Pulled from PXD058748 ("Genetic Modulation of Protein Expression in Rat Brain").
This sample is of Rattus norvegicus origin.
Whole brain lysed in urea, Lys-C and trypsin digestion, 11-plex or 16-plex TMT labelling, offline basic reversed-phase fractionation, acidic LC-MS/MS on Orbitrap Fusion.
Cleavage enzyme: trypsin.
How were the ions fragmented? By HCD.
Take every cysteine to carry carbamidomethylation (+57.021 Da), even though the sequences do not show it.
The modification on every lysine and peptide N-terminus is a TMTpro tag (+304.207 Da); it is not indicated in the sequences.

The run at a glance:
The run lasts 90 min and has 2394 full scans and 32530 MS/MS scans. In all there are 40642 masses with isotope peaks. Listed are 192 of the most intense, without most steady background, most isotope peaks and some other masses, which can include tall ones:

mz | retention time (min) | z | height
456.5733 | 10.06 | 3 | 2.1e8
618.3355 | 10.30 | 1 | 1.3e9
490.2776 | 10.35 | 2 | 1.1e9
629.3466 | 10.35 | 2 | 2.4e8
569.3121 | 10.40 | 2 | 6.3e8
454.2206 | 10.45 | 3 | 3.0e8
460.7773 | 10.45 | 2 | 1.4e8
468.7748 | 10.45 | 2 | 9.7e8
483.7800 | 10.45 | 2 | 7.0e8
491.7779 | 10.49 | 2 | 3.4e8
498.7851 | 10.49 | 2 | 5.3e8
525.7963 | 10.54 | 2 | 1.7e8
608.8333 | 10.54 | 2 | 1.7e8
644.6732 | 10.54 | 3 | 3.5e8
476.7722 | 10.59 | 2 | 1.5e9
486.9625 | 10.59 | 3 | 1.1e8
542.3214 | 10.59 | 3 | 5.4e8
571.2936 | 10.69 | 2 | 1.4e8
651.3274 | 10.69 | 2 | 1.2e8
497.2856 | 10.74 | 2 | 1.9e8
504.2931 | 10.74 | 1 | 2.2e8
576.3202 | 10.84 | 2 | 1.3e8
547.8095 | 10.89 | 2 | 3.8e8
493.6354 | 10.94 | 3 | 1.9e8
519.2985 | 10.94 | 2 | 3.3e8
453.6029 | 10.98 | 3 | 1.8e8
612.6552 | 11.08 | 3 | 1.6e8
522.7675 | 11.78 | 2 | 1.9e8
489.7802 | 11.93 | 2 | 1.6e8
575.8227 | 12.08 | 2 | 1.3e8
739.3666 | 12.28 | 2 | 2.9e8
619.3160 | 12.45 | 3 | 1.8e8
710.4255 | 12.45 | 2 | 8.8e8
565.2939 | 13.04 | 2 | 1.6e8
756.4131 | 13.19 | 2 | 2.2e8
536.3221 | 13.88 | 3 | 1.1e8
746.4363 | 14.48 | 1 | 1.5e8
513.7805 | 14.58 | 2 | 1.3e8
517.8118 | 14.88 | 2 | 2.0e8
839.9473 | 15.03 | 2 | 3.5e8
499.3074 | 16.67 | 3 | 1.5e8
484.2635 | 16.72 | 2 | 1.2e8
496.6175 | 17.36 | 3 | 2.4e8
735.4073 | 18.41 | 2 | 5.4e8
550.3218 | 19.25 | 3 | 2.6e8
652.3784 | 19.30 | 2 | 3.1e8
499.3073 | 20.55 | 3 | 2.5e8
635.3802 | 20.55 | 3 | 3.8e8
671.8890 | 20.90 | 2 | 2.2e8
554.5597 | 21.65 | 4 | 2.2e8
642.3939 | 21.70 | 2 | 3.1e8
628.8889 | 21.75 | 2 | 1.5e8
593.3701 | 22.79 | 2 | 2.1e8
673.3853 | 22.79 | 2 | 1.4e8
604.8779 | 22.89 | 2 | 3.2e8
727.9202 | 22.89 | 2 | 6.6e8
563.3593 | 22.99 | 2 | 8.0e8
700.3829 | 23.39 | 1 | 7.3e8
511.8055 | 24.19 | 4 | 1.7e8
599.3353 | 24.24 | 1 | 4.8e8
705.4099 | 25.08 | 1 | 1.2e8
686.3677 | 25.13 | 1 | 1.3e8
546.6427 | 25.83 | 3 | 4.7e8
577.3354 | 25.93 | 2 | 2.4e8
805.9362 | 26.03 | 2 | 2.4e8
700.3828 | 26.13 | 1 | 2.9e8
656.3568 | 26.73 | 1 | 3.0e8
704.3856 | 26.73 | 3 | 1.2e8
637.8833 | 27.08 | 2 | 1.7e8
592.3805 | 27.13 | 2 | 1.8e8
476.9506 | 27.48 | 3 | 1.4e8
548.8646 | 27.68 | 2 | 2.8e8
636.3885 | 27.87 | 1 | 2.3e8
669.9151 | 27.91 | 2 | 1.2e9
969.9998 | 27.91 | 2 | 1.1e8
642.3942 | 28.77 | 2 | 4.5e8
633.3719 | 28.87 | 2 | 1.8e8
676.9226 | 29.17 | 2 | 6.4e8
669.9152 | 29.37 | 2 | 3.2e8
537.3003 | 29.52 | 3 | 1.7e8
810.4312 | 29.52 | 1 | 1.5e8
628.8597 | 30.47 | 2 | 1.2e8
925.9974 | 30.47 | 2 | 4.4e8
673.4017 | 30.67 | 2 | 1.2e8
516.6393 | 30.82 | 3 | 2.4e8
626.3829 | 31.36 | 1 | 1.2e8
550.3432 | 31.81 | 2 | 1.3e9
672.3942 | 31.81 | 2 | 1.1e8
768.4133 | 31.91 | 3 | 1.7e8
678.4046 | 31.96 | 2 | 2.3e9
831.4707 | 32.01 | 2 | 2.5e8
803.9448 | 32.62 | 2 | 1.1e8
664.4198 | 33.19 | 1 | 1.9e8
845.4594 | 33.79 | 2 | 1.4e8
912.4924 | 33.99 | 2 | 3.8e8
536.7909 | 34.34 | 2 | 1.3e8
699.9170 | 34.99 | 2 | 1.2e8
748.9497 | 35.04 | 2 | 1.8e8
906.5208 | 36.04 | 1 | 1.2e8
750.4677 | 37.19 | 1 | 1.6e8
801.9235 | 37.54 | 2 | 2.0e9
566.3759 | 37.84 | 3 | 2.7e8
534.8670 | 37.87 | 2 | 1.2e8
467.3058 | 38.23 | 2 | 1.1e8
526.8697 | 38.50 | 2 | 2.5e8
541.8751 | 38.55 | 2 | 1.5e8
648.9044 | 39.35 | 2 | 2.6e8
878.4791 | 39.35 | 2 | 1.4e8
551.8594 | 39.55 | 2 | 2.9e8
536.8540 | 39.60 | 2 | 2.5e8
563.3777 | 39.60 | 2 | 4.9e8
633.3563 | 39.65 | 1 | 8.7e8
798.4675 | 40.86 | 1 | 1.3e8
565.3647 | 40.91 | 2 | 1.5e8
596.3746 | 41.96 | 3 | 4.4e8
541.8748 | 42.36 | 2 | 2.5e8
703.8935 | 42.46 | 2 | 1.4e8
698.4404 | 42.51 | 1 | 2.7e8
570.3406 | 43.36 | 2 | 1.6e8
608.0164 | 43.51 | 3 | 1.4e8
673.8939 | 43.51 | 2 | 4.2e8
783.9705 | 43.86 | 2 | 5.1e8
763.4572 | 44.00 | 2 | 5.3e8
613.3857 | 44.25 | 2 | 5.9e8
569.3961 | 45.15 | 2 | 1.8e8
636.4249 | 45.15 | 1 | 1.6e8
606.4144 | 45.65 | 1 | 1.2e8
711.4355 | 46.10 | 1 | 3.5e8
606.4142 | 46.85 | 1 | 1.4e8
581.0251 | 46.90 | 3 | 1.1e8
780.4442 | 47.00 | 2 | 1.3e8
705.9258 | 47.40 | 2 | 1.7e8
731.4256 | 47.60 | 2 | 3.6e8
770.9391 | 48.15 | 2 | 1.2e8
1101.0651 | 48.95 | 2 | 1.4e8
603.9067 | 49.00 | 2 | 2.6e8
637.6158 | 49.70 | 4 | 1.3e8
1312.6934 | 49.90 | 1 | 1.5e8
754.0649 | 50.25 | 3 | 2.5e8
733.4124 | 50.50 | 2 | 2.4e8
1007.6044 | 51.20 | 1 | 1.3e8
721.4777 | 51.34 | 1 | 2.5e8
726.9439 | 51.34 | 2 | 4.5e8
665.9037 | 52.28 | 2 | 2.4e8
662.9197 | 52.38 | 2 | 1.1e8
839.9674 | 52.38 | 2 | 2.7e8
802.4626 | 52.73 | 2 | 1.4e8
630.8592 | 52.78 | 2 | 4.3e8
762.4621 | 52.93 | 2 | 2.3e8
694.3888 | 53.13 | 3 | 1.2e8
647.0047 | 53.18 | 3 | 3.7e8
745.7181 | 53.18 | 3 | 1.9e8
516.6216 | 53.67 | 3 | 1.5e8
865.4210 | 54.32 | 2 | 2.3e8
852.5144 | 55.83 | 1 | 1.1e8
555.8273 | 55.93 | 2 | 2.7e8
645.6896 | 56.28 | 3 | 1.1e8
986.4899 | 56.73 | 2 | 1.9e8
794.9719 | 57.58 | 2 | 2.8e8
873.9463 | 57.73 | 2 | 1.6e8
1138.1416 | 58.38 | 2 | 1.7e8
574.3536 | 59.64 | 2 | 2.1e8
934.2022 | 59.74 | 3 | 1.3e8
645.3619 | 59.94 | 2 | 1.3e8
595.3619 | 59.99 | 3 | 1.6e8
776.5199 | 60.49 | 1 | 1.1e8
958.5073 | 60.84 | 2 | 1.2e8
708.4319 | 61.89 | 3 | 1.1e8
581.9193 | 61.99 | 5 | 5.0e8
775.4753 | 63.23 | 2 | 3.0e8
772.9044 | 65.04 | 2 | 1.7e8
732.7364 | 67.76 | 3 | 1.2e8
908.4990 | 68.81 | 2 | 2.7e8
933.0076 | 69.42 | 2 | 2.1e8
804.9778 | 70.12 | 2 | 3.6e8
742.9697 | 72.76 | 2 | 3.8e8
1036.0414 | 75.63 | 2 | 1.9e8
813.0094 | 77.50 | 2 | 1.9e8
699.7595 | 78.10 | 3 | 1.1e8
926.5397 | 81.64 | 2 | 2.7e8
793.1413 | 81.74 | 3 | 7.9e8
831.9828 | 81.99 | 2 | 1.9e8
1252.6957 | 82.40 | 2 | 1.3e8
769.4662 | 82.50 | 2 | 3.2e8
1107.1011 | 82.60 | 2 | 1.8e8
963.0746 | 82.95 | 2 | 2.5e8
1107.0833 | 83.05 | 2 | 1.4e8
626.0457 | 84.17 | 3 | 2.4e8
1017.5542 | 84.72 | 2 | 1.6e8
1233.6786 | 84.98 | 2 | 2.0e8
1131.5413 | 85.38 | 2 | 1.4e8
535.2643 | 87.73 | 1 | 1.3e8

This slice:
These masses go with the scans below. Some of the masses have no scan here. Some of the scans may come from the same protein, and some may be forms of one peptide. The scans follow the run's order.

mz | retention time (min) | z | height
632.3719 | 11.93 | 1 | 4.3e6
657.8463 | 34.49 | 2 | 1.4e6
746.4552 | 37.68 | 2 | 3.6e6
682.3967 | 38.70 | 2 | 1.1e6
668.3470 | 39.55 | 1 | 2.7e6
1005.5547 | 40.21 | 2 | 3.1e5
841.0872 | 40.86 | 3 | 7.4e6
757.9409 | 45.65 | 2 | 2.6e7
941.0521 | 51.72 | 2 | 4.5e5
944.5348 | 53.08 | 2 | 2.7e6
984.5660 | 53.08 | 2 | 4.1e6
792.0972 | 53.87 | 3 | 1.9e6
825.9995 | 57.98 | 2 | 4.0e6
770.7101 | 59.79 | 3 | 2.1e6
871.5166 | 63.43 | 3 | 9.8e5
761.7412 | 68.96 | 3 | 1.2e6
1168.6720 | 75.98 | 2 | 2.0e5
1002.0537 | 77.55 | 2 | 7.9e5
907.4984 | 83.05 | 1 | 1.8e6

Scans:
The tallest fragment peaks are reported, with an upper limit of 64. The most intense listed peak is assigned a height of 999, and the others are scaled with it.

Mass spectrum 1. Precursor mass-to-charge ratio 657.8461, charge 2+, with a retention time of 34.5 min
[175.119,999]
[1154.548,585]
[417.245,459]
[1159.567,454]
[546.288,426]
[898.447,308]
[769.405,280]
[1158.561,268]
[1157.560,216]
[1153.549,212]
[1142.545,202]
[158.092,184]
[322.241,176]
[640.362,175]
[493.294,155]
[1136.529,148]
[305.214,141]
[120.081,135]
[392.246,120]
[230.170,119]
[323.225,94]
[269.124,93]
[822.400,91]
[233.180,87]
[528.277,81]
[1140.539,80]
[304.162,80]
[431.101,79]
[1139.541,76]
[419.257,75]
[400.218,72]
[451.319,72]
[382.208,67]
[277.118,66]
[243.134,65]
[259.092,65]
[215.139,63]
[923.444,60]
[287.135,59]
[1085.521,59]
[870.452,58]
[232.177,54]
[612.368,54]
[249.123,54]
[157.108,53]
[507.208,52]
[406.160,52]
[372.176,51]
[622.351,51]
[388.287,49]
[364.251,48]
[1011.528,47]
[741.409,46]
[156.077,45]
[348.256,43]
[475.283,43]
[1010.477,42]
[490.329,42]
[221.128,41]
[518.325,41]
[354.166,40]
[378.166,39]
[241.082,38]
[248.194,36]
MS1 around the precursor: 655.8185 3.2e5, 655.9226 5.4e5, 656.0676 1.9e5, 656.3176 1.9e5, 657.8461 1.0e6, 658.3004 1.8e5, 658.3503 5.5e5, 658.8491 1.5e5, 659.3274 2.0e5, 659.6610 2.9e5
What each peak is:
y1+ +R	175.12
y2+ +E	304.16
y3+ +L	417.25
y4+ +E	546.29
y6+ +FE	822.40
y7+ +T	923.44
b1+ +S	392.25
b2+ +T	493.29
b3+ +F	640.36
b4+ +E	769.41
b5+ +E	898.45
b6+ +L	1011.53
y1-H2O+	157.11
y1-NH3+	158.09
y2-NH3+	287.14
y3-NH3+	400.22
y4-H2O+	528.28
b2-H2O+	475.28
b3-H2O+	622.35
a1+	364.25
a3+	612.37
a4+	741.41
a5+	870.45
int(EL-CO)	215.14
int(TF-CO)	221.13
int(EE-H2O)	241.08
int(EL)	243.13
int(TF)	249.12
int(EE)	259.09
int(FE)	277.12
int(EEL-H2O)	354.17
int(EEL)	372.18
int(TFE)	378.17
int(FEE)	406.16
int(TFEE)	507.21
Imm-F	120.08
cleaved tag	305.21
Shortlist:
#1 STFEELER (prob. 99%)
From: Nexilin (Nexn, Q9Z2J4)

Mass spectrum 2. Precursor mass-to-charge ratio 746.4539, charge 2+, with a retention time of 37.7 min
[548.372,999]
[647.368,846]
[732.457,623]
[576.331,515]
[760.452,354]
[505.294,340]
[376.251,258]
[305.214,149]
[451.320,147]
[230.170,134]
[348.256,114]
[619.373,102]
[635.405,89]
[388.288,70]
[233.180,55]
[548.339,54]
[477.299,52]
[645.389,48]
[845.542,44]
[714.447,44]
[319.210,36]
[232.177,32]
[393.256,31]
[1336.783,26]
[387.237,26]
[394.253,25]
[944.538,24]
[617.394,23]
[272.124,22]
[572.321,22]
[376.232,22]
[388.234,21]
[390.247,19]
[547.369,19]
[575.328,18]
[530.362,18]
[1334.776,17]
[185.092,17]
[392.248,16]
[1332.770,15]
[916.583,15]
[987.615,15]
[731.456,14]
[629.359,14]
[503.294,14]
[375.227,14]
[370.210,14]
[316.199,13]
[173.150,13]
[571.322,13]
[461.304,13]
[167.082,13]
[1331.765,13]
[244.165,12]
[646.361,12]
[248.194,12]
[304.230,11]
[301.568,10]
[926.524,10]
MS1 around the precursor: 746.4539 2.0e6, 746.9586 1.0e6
What each peak is:
y1+ +K	451.32
y2+ +P	548.37
y3+ +S	635.41
y4+ +P	732.46
y5+ +L	845.54
y6+ +A	916.58
y7+ +A	987.62
b1+ +A	376.25
b2+ +E	505.29
b3+ +A	576.33
b4+ +A	647.37
b5+ +L	760.45
b7+ +PS	944.54
y2-H2O+	530.36
y3-H2O+	617.39
y4-H2O+	714.45
b4-H2O+	629.36
b7-H2O+	926.52
a1+	348.26
a2+	477.30
a3+	548.34
a4+	619.37
int(PS-H2O)	167.08
int(PS)	185.09
int(EAA)	272.12
cleaved tag	305.21
Shortlist:
#1 AEAALPSPK (prob. 99%)
From: AHNAK nucleoprotein (Ahnak, A0ABK0LFP9)

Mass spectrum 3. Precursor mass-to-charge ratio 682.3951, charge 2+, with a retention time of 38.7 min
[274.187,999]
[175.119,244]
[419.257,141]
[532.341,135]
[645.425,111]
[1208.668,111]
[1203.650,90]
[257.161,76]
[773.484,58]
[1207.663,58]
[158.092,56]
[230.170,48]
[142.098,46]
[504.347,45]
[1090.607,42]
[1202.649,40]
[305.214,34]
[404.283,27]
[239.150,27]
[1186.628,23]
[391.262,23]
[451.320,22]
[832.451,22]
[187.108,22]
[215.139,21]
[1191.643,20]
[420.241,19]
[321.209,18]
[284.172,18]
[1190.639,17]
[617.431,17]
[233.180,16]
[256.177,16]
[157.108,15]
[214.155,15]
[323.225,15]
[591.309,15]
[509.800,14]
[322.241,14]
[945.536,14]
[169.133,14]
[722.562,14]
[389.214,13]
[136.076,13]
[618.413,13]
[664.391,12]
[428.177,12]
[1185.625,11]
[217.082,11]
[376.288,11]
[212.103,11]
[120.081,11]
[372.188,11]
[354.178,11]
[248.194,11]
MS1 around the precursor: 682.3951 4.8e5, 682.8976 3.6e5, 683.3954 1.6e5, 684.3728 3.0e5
What each peak is:
y1+ +R	175.12
y2+ +V	274.19
y3+ +D	389.21
y5+ +TT	591.31
y7+ +LQ	832.45
y8+ +L	945.54
b1+ +N	419.26
b2+ +L	532.34
b3+ +L	645.43
b4+ +Q	773.48
b7+ +TTD	1090.61
y1-H2O+	157.11
y1-NH3+	158.09
y2-H2O+	256.18
y2-NH3+	257.16
y3-NH3+	372.19
a1+	391.26
a2+	504.35
a3+	617.43
int(TD)	217.08
cleaved tag	305.21
Shortlist:
#1 NLLQTTDVR (prob. 99%)
From: Heart development protein with EGF-like domains 1 (Heg1, A0A8I6ATG9)

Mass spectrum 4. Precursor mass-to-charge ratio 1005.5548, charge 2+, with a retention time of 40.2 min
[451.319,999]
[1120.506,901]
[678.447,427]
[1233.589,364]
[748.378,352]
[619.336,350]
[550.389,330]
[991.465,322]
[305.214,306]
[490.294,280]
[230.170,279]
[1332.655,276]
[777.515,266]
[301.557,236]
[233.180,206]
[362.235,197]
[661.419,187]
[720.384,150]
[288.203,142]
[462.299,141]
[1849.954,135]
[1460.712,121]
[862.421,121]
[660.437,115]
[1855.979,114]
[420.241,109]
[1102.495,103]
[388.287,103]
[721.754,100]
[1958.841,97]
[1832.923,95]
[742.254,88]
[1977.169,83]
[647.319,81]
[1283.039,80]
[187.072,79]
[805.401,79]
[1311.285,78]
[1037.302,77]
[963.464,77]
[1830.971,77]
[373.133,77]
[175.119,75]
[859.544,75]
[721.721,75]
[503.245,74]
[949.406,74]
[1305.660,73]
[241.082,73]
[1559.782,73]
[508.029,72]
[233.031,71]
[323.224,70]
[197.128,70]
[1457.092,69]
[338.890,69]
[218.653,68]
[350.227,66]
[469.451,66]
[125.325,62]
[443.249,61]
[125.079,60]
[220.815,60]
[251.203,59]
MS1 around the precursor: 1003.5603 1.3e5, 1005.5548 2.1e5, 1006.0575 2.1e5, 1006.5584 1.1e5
What each peak is:
y1+ +K	451.32
y2+ +V	550.39
y3+ +Q	678.45
y4+ +V	777.52
b1+ +G	362.24
b2+ +Q	490.29
b3+ +E	619.34
b4+ +E	748.38
b5+ +G	805.40
b6+ +G	862.42
b7+ +E	991.47
b8+ +E	1120.51
b9+ +I	1233.59
b10+ +V	1332.66
b11+ +Q	1460.71
b12+ +V	1559.78
y3-H2O+	660.44
y3-NH3+	661.42
b8-H2O+	1102.50
a2+	462.30
a4+	720.38
a7+	963.46
int(EG)	187.07
int(EEGG)	373.13
cleaved tag	305.21
Shortlist:
#1 GQEEGGEEIVQVK (prob. 99%)
From: Zinc finger protein 592 (Predicted) (Zfp592, A6JCE7)

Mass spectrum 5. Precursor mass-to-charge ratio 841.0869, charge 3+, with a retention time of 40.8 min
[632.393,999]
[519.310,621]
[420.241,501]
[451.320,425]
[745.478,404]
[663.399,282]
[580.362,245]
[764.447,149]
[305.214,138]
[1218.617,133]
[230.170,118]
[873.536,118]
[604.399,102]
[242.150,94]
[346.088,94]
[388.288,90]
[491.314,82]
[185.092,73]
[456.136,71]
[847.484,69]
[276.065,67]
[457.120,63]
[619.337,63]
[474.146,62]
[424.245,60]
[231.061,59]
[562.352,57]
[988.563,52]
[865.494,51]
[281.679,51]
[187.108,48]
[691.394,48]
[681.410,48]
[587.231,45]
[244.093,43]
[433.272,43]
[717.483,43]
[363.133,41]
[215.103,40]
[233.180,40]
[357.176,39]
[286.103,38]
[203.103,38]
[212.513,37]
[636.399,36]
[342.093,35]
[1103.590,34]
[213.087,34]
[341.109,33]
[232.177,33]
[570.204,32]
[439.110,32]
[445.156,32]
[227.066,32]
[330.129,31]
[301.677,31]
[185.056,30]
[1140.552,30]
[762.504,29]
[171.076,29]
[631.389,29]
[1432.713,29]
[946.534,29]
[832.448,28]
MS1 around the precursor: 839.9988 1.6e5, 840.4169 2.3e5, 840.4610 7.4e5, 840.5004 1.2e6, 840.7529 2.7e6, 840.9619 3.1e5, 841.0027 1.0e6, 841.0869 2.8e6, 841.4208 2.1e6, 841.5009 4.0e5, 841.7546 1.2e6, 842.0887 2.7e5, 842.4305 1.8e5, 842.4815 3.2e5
What each peak is:
y1+ +K	451.32
y2+ +E	580.36
y3+ +T	681.41
b1+ +D	420.24
b2+ +V	519.31
b3+ +I	632.39
b4+ +L	745.48
b5+ +Q	873.54
b6+ +D	988.56
b7+ +D	1103.59
b8+ +D	1218.62
b10+ +VD	1432.71
y2-H2O+	562.35
y2-H2O++	281.68
y3-H2O+	663.40
y4-CH4SO+	764.45
y5-CH4SO+	865.49
y7-CH4SO+	1140.55
a2+	491.31
a3+	604.40
a4+	717.48
int(DV-CO)	187.11
int(DV)	215.10
int(DD)	231.06
int(LQ)	242.15
int(QD)	244.09
int(DC)	276.07
int(DDV)	330.13
int(DDD)	346.09
int(LQD)	357.18
int(DDDV)	445.16
int(QDDD)	474.15
cleaved tag	305.21
Shortlist:
#1 DVILQDDDVDCTM(ox)TEK (prob. 90%)
From: Protein kinase C epsilon type (Prkce, P09216)

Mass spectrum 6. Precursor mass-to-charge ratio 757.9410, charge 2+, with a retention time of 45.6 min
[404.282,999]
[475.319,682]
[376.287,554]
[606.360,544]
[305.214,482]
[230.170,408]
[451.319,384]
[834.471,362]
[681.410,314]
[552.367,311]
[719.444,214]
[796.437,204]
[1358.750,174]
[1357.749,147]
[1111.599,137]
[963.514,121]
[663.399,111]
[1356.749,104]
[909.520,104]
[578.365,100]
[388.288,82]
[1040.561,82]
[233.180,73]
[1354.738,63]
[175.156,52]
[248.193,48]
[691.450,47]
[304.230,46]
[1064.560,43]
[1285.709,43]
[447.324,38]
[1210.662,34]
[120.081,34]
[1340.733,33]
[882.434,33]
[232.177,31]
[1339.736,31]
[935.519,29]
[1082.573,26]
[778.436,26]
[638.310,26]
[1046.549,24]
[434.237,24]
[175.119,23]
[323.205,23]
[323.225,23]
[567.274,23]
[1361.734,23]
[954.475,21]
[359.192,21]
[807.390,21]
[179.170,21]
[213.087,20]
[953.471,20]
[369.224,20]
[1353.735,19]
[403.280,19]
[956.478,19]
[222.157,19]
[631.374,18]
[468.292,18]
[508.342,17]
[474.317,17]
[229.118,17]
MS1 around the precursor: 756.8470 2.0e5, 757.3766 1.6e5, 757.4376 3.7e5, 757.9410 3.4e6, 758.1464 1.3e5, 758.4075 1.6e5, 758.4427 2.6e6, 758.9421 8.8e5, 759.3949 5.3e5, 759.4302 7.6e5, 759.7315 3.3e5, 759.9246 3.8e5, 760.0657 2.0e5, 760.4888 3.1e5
What each peak is:
y1+ +K	451.32
y2+ +T	552.37
y3+ +E	681.41
y4+ +D	796.44
y5+ +I	909.52
y6+ +M	1040.56
y7+ +A	1111.60
b1+ +V	404.28
b2+ +A	475.32
b3+ +M	606.36
b4+ +I	719.44
b5+ +D	834.47
b6+ +E	963.51
b7+ +T	1064.56
y3-H2O+	663.40
b7-H2O+	1046.55
a1+	376.29
a2+	447.32
a3+	578.37
a4+	691.45
a6+	935.52
int(ID)	229.12
cleaved tag	305.21
Shortlist:
#1 VAMIDETK (prob. 99%)
From: MICOS complex subunit Mic60 (Immt, Q3KR86)

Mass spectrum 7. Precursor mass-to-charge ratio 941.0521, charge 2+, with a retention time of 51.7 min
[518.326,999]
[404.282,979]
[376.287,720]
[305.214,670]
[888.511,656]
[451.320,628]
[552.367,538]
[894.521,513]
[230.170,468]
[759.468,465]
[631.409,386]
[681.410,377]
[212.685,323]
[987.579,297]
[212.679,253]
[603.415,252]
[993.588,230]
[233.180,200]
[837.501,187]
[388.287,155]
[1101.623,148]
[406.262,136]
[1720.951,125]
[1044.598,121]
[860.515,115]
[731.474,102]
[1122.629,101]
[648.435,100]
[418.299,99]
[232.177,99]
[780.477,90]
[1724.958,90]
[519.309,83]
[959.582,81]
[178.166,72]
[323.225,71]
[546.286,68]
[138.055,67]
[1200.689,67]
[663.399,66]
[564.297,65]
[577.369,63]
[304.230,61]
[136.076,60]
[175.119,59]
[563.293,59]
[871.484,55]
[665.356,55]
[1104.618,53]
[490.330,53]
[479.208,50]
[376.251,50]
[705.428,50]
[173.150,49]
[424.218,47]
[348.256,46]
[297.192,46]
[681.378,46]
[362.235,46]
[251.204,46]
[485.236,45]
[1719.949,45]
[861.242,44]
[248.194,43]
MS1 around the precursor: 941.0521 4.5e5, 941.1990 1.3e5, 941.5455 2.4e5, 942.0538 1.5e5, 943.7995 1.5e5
What each peak is:
y1+ +K	451.32
y2+ +T	552.37
y3+ +E	681.41
y4+ +V	780.48
y5+ +G	837.50
y6+ +G	894.52
y7+ +V	993.59
y8+ +E	1122.63
b1+ +V	404.28
b2+ +N	518.33
b3+ +L	631.41
b4+ +Q	759.47
b5+ +E	888.51
b6+ +V	987.58
b7+ +G	1044.60
b8+ +G	1101.62
b9+ +V	1200.69
y3-H2O+	663.40
y8-H2O+	1104.62
b5-NH3+	871.48
a1+	376.29
a2+	490.33
a3+	603.42
a4+	731.47
a5+	860.52
a6+	959.58
int(NLQE)	485.24
cleaved tag	305.21
Shortlist:
#1 VNLQEVGGVETK (prob. 99%)
From: Sorting nexin 25 (Snx25, A0A8I5ZS17)

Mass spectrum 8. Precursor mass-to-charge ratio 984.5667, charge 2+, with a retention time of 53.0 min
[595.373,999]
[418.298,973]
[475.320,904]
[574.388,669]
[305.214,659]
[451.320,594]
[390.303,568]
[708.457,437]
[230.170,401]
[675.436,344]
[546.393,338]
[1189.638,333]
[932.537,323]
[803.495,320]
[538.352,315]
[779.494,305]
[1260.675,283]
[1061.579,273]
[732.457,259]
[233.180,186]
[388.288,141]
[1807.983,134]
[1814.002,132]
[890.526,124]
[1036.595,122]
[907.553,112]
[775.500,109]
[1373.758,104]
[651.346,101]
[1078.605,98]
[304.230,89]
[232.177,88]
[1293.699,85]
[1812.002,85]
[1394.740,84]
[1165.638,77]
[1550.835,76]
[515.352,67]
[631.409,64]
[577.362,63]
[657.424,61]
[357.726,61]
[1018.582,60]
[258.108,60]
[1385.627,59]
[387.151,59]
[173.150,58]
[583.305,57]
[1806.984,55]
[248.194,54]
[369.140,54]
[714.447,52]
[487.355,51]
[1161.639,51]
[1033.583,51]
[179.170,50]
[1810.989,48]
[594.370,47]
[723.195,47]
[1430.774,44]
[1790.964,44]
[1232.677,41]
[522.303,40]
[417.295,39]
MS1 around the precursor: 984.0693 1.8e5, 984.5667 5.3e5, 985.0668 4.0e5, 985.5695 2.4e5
What each peak is:
y1+ +K	451.32
y2+ +S	538.35
y3+ +G	595.37
y4+ +L	708.46
y5+ +A	779.49
y6+ +Q	907.55
y7+ +E	1036.60
y8+ +E	1165.64
y10+ +GA	1293.70
y11+ +T	1394.74
y13+ +GV	1550.84
b1+ +L	418.30
b2+ +G	475.32
b3+ +V	574.39
b4+ +T	675.44
b5+ +G	732.46
b6+ +A	803.50
b7+ +E	932.54
b8+ +E	1061.58
b9+ +Q	1189.64
b10+ +A	1260.68
b11+ +L	1373.76
b12+ +G	1430.77
y3-H2O+	577.36
y6-NH3+	890.53
y7-H2O+	1018.58
b4-H2O+	657.42
b5-H2O+	714.45
a1+	390.30
a3+	546.39
a6+	775.50
a8+	1033.58
a9+	1161.64
a10+	1232.68
int(EQ)	258.11
int(EEQ-H2O)	369.14
int(EEQ)	387.15
cleaved tag	305.21
Shortlist:
#1 LGVTGAEEQALGSK (prob. 99%)
From: STE20-like serine/threonine-protein kinase (Slk, O08815)

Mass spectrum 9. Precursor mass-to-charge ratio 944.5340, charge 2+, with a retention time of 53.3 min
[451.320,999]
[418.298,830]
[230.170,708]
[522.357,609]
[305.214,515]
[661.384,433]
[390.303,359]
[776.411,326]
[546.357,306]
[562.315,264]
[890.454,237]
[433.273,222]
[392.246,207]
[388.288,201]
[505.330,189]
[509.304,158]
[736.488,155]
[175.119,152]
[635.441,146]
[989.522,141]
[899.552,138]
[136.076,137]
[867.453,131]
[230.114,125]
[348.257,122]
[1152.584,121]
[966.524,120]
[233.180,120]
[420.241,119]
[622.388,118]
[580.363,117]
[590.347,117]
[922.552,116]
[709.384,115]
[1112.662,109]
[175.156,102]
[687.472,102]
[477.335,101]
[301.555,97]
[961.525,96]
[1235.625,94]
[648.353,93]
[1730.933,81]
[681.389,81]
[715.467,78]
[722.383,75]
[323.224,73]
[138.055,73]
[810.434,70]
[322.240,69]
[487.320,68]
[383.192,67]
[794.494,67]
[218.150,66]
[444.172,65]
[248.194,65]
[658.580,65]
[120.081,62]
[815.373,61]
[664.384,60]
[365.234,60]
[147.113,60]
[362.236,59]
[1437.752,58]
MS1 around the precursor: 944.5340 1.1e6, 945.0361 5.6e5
What each peak is:
y1+ +K	451.32
y2+ +E	580.36
y4+ +TL	794.49
y6+ +GA	922.55
y9++ +TGV	590.35
b1+ +Q	433.27
b2+ +E	562.32
b3+ +F	709.38
b4+ +T	810.43
b5+ +G	867.45
b6+ +V	966.52
b11+	1437.75
a3+	681.39
int(GAT)	230.11
Imm-F	120.08
cleaved tag	305.21
Shortlist:
#1 QEFTGVGATLEK (prob. 99%)
From: Ecto-NOX disulfide-thiol exchanger 1 (Enox1, D3ZYM3)

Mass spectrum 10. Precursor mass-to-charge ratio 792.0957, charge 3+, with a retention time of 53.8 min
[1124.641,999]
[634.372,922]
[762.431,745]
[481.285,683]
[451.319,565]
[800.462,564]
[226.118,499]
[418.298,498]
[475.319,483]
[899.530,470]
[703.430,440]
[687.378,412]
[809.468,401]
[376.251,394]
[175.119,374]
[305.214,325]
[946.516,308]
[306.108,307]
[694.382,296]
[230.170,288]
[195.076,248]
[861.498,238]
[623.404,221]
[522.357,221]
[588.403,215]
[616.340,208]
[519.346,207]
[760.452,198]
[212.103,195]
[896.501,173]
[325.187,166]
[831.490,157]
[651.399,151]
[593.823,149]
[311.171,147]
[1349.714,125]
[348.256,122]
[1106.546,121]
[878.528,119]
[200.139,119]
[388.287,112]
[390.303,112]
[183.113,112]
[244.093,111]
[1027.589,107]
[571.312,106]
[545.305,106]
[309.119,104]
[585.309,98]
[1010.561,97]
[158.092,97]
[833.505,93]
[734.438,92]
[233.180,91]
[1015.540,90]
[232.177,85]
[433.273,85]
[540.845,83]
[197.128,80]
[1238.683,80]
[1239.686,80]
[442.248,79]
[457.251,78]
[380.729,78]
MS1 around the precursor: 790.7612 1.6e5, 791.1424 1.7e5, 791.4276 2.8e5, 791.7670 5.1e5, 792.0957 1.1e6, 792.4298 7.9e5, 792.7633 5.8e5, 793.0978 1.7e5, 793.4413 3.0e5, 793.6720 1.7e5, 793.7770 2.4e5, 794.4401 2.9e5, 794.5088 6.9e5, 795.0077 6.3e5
What each peak is:
y1+ +R	175.12
y4+ +LQE	545.31
y5+ +A	616.34
y6+ +A	687.38
y7+ +L	800.46
y8+ +V	899.53
y9+ +Q	1027.59
y10+ +P	1124.64
y11+ +N	1238.68
b1+ +L	418.30
b2+ +T	519.35
b3+ +D	634.37
b4+ +Q	762.43
b5+ +V	861.50
y1-NH3+	158.09
y9-NH3+	1010.56
y12-NH3+	1349.71
a1+	390.30
a4+	734.44
a5+	833.51
int(NP)	212.10
int(PQ)	226.12
int(DQ)	244.09
int(PQV)	325.19
cleaved tag	305.21
y11+ M+1	1239.69
Shortlist:
#1 LTDQVM(ox)QNPQVLAALQER (prob. 99%)
From: Nucleosome assembly protein 1-like 4 (Nap1l4, Q5U2Z3)

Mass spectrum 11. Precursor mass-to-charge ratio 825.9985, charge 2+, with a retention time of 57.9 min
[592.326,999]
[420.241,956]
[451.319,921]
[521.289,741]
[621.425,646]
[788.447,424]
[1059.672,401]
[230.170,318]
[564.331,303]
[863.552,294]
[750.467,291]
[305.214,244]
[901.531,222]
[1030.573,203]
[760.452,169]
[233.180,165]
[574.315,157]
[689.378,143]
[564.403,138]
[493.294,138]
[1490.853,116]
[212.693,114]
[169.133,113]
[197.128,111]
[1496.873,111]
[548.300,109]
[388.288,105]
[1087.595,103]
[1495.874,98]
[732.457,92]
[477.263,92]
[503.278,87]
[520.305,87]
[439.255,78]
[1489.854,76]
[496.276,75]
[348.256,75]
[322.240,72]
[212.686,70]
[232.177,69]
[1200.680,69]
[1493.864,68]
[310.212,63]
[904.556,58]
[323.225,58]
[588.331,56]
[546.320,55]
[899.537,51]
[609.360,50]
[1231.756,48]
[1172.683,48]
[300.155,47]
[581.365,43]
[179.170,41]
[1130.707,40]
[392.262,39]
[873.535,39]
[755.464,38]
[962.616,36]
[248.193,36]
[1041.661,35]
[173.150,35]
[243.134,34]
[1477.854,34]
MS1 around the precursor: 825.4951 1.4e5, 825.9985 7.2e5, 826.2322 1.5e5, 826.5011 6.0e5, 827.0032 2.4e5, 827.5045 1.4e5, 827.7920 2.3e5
What each peak is:
y1+ +K	451.32
y2+ +L	564.40
y3+ +G	621.43
y4+ +E	750.47
y5+ +L	863.55
y6+ +V	962.62
y7+ +P	1059.67
y8+ +A	1130.71
y9+ +T	1231.76
b1+ +D	420.24
b2+ +T	521.29
b3+ +A	592.33
b4+ +P	689.38
b5+ +V	788.45
b6+ +L	901.53
b7+ +E	1030.57
b8+ +G	1087.60
b9+ +L	1200.68
y4-H2O+	732.46
y7-H2O+	1041.66
b2-H2O+	503.28
b3-H2O+	574.32
a2+	493.29
a3+	564.33
a5+	760.45
a6+	873.54
a9+	1172.68
int(PV-CO)	169.13
int(PV)	197.13
int(LE)	243.13
int(LEG)	300.16
int(PVL)	310.21
int(PVLE)	439.26
int(PVLEG)	496.28
int(PVLEGL)	609.36
cleaved tag	305.21
Shortlist:
#1 DTAPVLEGLK (prob. 99%)
From: Mitochondrial proton/calcium exchanger protein (Letm1, Q5XIN6)

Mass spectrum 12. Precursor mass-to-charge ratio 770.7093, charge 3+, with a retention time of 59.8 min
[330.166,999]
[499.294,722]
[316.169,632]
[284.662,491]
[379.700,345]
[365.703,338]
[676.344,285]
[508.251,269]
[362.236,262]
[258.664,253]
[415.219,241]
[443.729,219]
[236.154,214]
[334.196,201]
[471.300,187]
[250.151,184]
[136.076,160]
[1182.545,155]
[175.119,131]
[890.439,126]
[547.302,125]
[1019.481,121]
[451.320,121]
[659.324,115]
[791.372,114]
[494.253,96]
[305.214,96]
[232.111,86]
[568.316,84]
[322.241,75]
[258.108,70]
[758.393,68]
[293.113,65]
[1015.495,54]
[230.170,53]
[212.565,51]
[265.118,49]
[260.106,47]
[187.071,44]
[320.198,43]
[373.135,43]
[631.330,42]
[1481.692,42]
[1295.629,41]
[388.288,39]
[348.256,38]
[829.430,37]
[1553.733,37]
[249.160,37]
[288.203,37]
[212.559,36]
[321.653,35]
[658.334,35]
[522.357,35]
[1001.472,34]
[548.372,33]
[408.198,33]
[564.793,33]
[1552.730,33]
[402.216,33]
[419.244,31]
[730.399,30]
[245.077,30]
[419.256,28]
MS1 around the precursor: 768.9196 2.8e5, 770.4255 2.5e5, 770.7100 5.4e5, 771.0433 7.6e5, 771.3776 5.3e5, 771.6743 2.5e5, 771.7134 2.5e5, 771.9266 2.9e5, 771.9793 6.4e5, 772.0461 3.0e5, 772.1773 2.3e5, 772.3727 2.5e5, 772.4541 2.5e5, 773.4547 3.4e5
What each peak is:
y1+ +R	175.12
y2+ +L	288.20
y3+ +M	419.24
y4+ +Q	547.30
y5+ +E	676.34
y6+ +D	791.37
y7+ +V	890.44
y8+ +E	1019.48
y9+ +Y	1182.55
y10+ +I	1295.63
y12+ +GE	1481.69
y13+ +A	1552.73
b1+ +G	362.24
b2+ +H	499.29
b2++	250.15
b3+ +C	659.32
b3++	330.17
b4+ +V	758.39
b4++	379.70
b5+ +A	829.43
b5++	415.22
b6++ +G	443.73
b7+ +E	1015.50
b7++	508.25
b8++ +I	564.79
y3-NH3+	402.22
y5-H2O+	658.33
y8-H2O+	1001.47
a2+	471.30
a3+	631.33
a4+	730.40
int(GE)	187.07
int(CV-CO)	232.11
int(DE)	245.08
int(EQ)	258.11
int(CV)	260.11
int(YE-CO)	265.12
int(YE)	293.11
int(DEQ)	373.14
Imm-Y	136.08
cleaved tag	305.21
y13+ M+1	1553.73
Shortlist:
#1 GHCVAGEIYEVDEQMLR (prob. 99%)
From: Gamma-glutamylaminecyclotransferase (Ggact, Q4KM86)

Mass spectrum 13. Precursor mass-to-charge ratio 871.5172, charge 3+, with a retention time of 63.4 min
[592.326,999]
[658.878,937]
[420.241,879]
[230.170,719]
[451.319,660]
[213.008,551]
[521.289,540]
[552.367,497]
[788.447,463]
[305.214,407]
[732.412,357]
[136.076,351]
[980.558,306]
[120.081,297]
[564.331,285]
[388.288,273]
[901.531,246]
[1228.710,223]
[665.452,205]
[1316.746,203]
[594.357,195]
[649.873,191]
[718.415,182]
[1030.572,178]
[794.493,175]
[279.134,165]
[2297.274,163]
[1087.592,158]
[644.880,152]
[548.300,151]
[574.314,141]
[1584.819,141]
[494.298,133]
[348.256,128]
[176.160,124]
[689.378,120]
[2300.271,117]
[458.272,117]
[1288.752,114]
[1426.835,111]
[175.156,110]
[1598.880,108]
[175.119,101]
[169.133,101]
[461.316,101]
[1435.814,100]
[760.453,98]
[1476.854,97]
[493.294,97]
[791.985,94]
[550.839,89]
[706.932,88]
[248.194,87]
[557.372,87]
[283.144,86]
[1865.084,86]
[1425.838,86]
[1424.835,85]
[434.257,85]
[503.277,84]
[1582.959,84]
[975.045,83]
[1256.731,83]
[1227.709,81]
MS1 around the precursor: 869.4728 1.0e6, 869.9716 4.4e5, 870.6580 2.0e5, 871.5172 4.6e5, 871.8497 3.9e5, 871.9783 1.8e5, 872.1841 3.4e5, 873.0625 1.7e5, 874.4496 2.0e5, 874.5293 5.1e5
Against scan 11, the neutral mass is about 961.55 Da heavier. Recurring here: that scan's b2+, b3+, b4+, b5+, b6+, b7+, b8+ and y1+. Shifted by that mass: scan 11's y3+ to 1582.96 (y9+ here).
What each peak is:
y1+ +K	451.32
y2+ +T	552.37
y3+ +I	665.45
y4+ +E	794.49
y6+ +GE	980.56
y7++ +K	706.93
y9+ +GL	1582.96
y9++	791.99
b1+ +D	420.24
b2+ +T	521.29
b3+ +A	592.33
b4+ +P	689.38
b5+ +V	788.45
b6+ +L	901.53
b7+ +E	1030.57
b8+ +G	1087.59
b2-H2O+	503.28
b3-H2O+	574.31
a2+	493.29
a3+	564.33
a5+	760.45
cleaved tag	305.21
Shortlist:
#1 DTAPVLEGLKGEEITK (prob. 99%)
From: Mitochondrial proton/calcium exchanger protein (Letm1, Q5XIN6)

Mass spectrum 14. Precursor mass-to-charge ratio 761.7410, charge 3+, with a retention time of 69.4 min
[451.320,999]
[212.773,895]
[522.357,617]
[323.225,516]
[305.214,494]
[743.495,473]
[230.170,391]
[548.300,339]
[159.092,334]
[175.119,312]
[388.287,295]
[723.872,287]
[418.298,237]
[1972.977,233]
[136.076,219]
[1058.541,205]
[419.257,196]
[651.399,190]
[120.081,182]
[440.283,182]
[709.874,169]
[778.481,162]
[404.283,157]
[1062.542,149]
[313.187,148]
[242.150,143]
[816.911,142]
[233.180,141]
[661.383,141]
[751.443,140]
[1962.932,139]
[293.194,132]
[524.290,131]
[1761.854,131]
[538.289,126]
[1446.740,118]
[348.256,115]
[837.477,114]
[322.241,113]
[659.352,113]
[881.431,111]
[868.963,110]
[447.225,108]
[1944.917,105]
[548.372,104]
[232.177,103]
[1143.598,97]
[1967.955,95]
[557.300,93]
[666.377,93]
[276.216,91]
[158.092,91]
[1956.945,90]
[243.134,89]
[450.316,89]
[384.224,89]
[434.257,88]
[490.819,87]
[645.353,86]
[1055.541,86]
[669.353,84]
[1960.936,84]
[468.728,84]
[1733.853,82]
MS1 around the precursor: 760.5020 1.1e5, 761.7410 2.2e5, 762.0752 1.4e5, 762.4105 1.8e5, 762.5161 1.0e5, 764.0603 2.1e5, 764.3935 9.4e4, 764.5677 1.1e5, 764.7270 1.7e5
What each peak is:
y1+ +K	451.32
y2+ +A	522.36
y3+ +E	651.40
y4+ +W	837.48
y8++	669.35
b1+ +N	419.26
b2+ +E	548.30
b3+ +I	661.38
b6++ +REE	538.29
b8++ +IE	659.35
b9+ +E	1446.74
b9++	723.87
b10++ +W	816.91
b11+ +E	1761.85
b11++	881.43
b6-NH3+	1058.54
Imm-W	159.09
cleaved tag	305.21
Shortlist:
#1 NEIREEIEEWEAK (prob. 99%)
From: Sorting nexin-2 (Snx2, F7ENB2)

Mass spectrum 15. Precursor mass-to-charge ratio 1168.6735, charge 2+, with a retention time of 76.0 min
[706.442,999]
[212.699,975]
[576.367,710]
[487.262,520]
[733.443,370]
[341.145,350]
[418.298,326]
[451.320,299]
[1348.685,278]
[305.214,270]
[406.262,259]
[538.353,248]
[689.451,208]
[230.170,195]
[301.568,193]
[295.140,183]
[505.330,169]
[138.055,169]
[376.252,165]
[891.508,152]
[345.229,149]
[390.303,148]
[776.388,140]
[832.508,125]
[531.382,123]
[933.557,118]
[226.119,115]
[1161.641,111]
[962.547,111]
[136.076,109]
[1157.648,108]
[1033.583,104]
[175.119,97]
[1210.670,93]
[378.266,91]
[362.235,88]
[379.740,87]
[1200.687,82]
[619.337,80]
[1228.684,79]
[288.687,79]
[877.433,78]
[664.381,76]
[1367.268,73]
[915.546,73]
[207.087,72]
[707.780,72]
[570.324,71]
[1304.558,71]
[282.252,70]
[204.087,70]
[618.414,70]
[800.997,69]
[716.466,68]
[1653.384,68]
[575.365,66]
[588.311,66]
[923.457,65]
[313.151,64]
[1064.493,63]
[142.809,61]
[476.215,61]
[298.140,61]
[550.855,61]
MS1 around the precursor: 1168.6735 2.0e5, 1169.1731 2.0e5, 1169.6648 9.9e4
What each peak is:
y1+ +K	451.32
y2+ +S	538.35
y4+ +PA	706.44
b1+ +I	418.30
b2+ +L	531.38
b3+ +S	618.41
b4+ +D	733.44
b5+ +V	832.51
b6+ +T	933.56
b8+ +HS	1157.65
b9+ +A	1228.68
b10++ +V	664.38
b6-H2O+	915.55
b8-H2O++	570.32
b9-H2O+	1210.67
a1+	390.30
a9+	1200.69
cleaved tag	305.21
Shortlist:
#1 ILSDVTHSAVFGVPASK (prob. 99%)
From: AP2-associated protein kinase 1 (Aak1, A0A8I6A6D5)

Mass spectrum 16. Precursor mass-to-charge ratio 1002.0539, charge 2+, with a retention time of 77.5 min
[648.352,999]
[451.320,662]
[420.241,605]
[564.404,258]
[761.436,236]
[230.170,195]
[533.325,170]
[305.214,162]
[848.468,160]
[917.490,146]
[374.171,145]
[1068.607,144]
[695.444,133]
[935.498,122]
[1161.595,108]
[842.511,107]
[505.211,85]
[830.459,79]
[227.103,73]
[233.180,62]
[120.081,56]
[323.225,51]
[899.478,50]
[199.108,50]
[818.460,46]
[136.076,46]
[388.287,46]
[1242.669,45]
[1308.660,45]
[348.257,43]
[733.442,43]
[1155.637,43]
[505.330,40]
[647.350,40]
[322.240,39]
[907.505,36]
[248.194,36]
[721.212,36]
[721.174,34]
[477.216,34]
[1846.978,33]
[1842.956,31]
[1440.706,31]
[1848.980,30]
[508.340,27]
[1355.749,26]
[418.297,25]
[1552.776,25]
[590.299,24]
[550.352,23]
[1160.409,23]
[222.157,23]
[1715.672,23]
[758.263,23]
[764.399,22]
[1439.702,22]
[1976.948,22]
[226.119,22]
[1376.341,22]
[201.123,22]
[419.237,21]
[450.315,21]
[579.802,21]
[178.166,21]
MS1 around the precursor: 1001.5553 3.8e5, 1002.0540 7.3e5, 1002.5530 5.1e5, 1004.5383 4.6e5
What each peak is:
y1+ +K	451.32
y2+ +I	564.40
y3+ +M	695.44
y4+ +F	842.51
y6+ +PE	1068.61
y7+ +S	1155.64
y8+ +S	1242.67
y9+ +I	1355.75
b1+ +D	420.24
b2+ +I	533.33
b3+ +D	648.35
b4+ +I	761.44
b5+ +S	848.47
b6+ +S	935.50
b8+ +PE	1161.60
b9+ +F	1308.66
b10+ +M	1439.70
b11+ +I	1552.78
b5-H2O+	830.46
b6-H2O+	917.49
a2+	505.33
a4+	733.44
a6+	907.51
int(PE-CO)	199.11
int(IS)	201.12
int(PE)	227.10
int(PEF)	374.17
int(PEFM)	505.21
Imm-F	120.08
cleaved tag	305.21
b10+ M+1	1440.71
Shortlist:
#1 DIDISSPEFMIK (prob. 99%)
From: AHNAK nucleoprotein (Ahnak, A0ABK0LFP9)

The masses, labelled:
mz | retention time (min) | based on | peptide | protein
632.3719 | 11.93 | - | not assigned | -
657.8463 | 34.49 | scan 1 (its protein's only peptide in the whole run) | STFEELER | Nexn (rests on one peptide)
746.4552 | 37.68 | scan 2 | AEAALPSPK | Ahnak
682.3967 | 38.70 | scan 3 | NLLQTTDVR | Heg1
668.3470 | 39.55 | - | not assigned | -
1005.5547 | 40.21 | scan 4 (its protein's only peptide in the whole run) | GQEEGGEEIVQVK | Zfp592 (rests on one peptide)
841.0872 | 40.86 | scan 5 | DVILQDDDVDCTM(ox)TEK | Prkce
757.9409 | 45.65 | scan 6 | VAMIDETK | Immt
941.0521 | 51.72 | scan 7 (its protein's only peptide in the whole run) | VNLQEVGGVETK | Snx25 (rests on one peptide)
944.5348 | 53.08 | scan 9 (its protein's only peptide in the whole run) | QEFTGVGATLEK | Enox1 (rests on one peptide)
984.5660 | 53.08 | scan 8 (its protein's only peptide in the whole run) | LGVTGAEEQALGSK | Slk (rests on one peptide)
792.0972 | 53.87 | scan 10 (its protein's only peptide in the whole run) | LTDQVM(ox)QNPQVLAALQER | Nap1l4 (rests on one peptide)
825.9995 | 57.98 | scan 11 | DTAPVLEGLK | Letm1
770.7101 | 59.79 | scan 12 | GHCVAGEIYEVDEQMLR | Ggact
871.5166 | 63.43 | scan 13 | DTAPVLEGLKGEEITK | Letm1
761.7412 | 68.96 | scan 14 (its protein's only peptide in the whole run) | NEIREEIEEWEAK | Snx2 (rests on one peptide)
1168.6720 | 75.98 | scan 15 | ILSDVTHSAVFGVPASK | Aak1
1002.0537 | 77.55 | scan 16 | DIDISSPEFMIK | Ahnak
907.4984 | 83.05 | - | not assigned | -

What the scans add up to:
- Scans 2 and 16: 2 peptides of AHNAK nucleoprotein (Ahnak, A0ABK0LFP9). These scans cover residues 208-219 and 4906-4914 of its 5678 residues.
- Scans 11 and 13: 2 peptides of Mitochondrial proton/calcium exchanger protein (Letm1, Q5XIN6). These scans cover residues 526-541 of its 739 residues.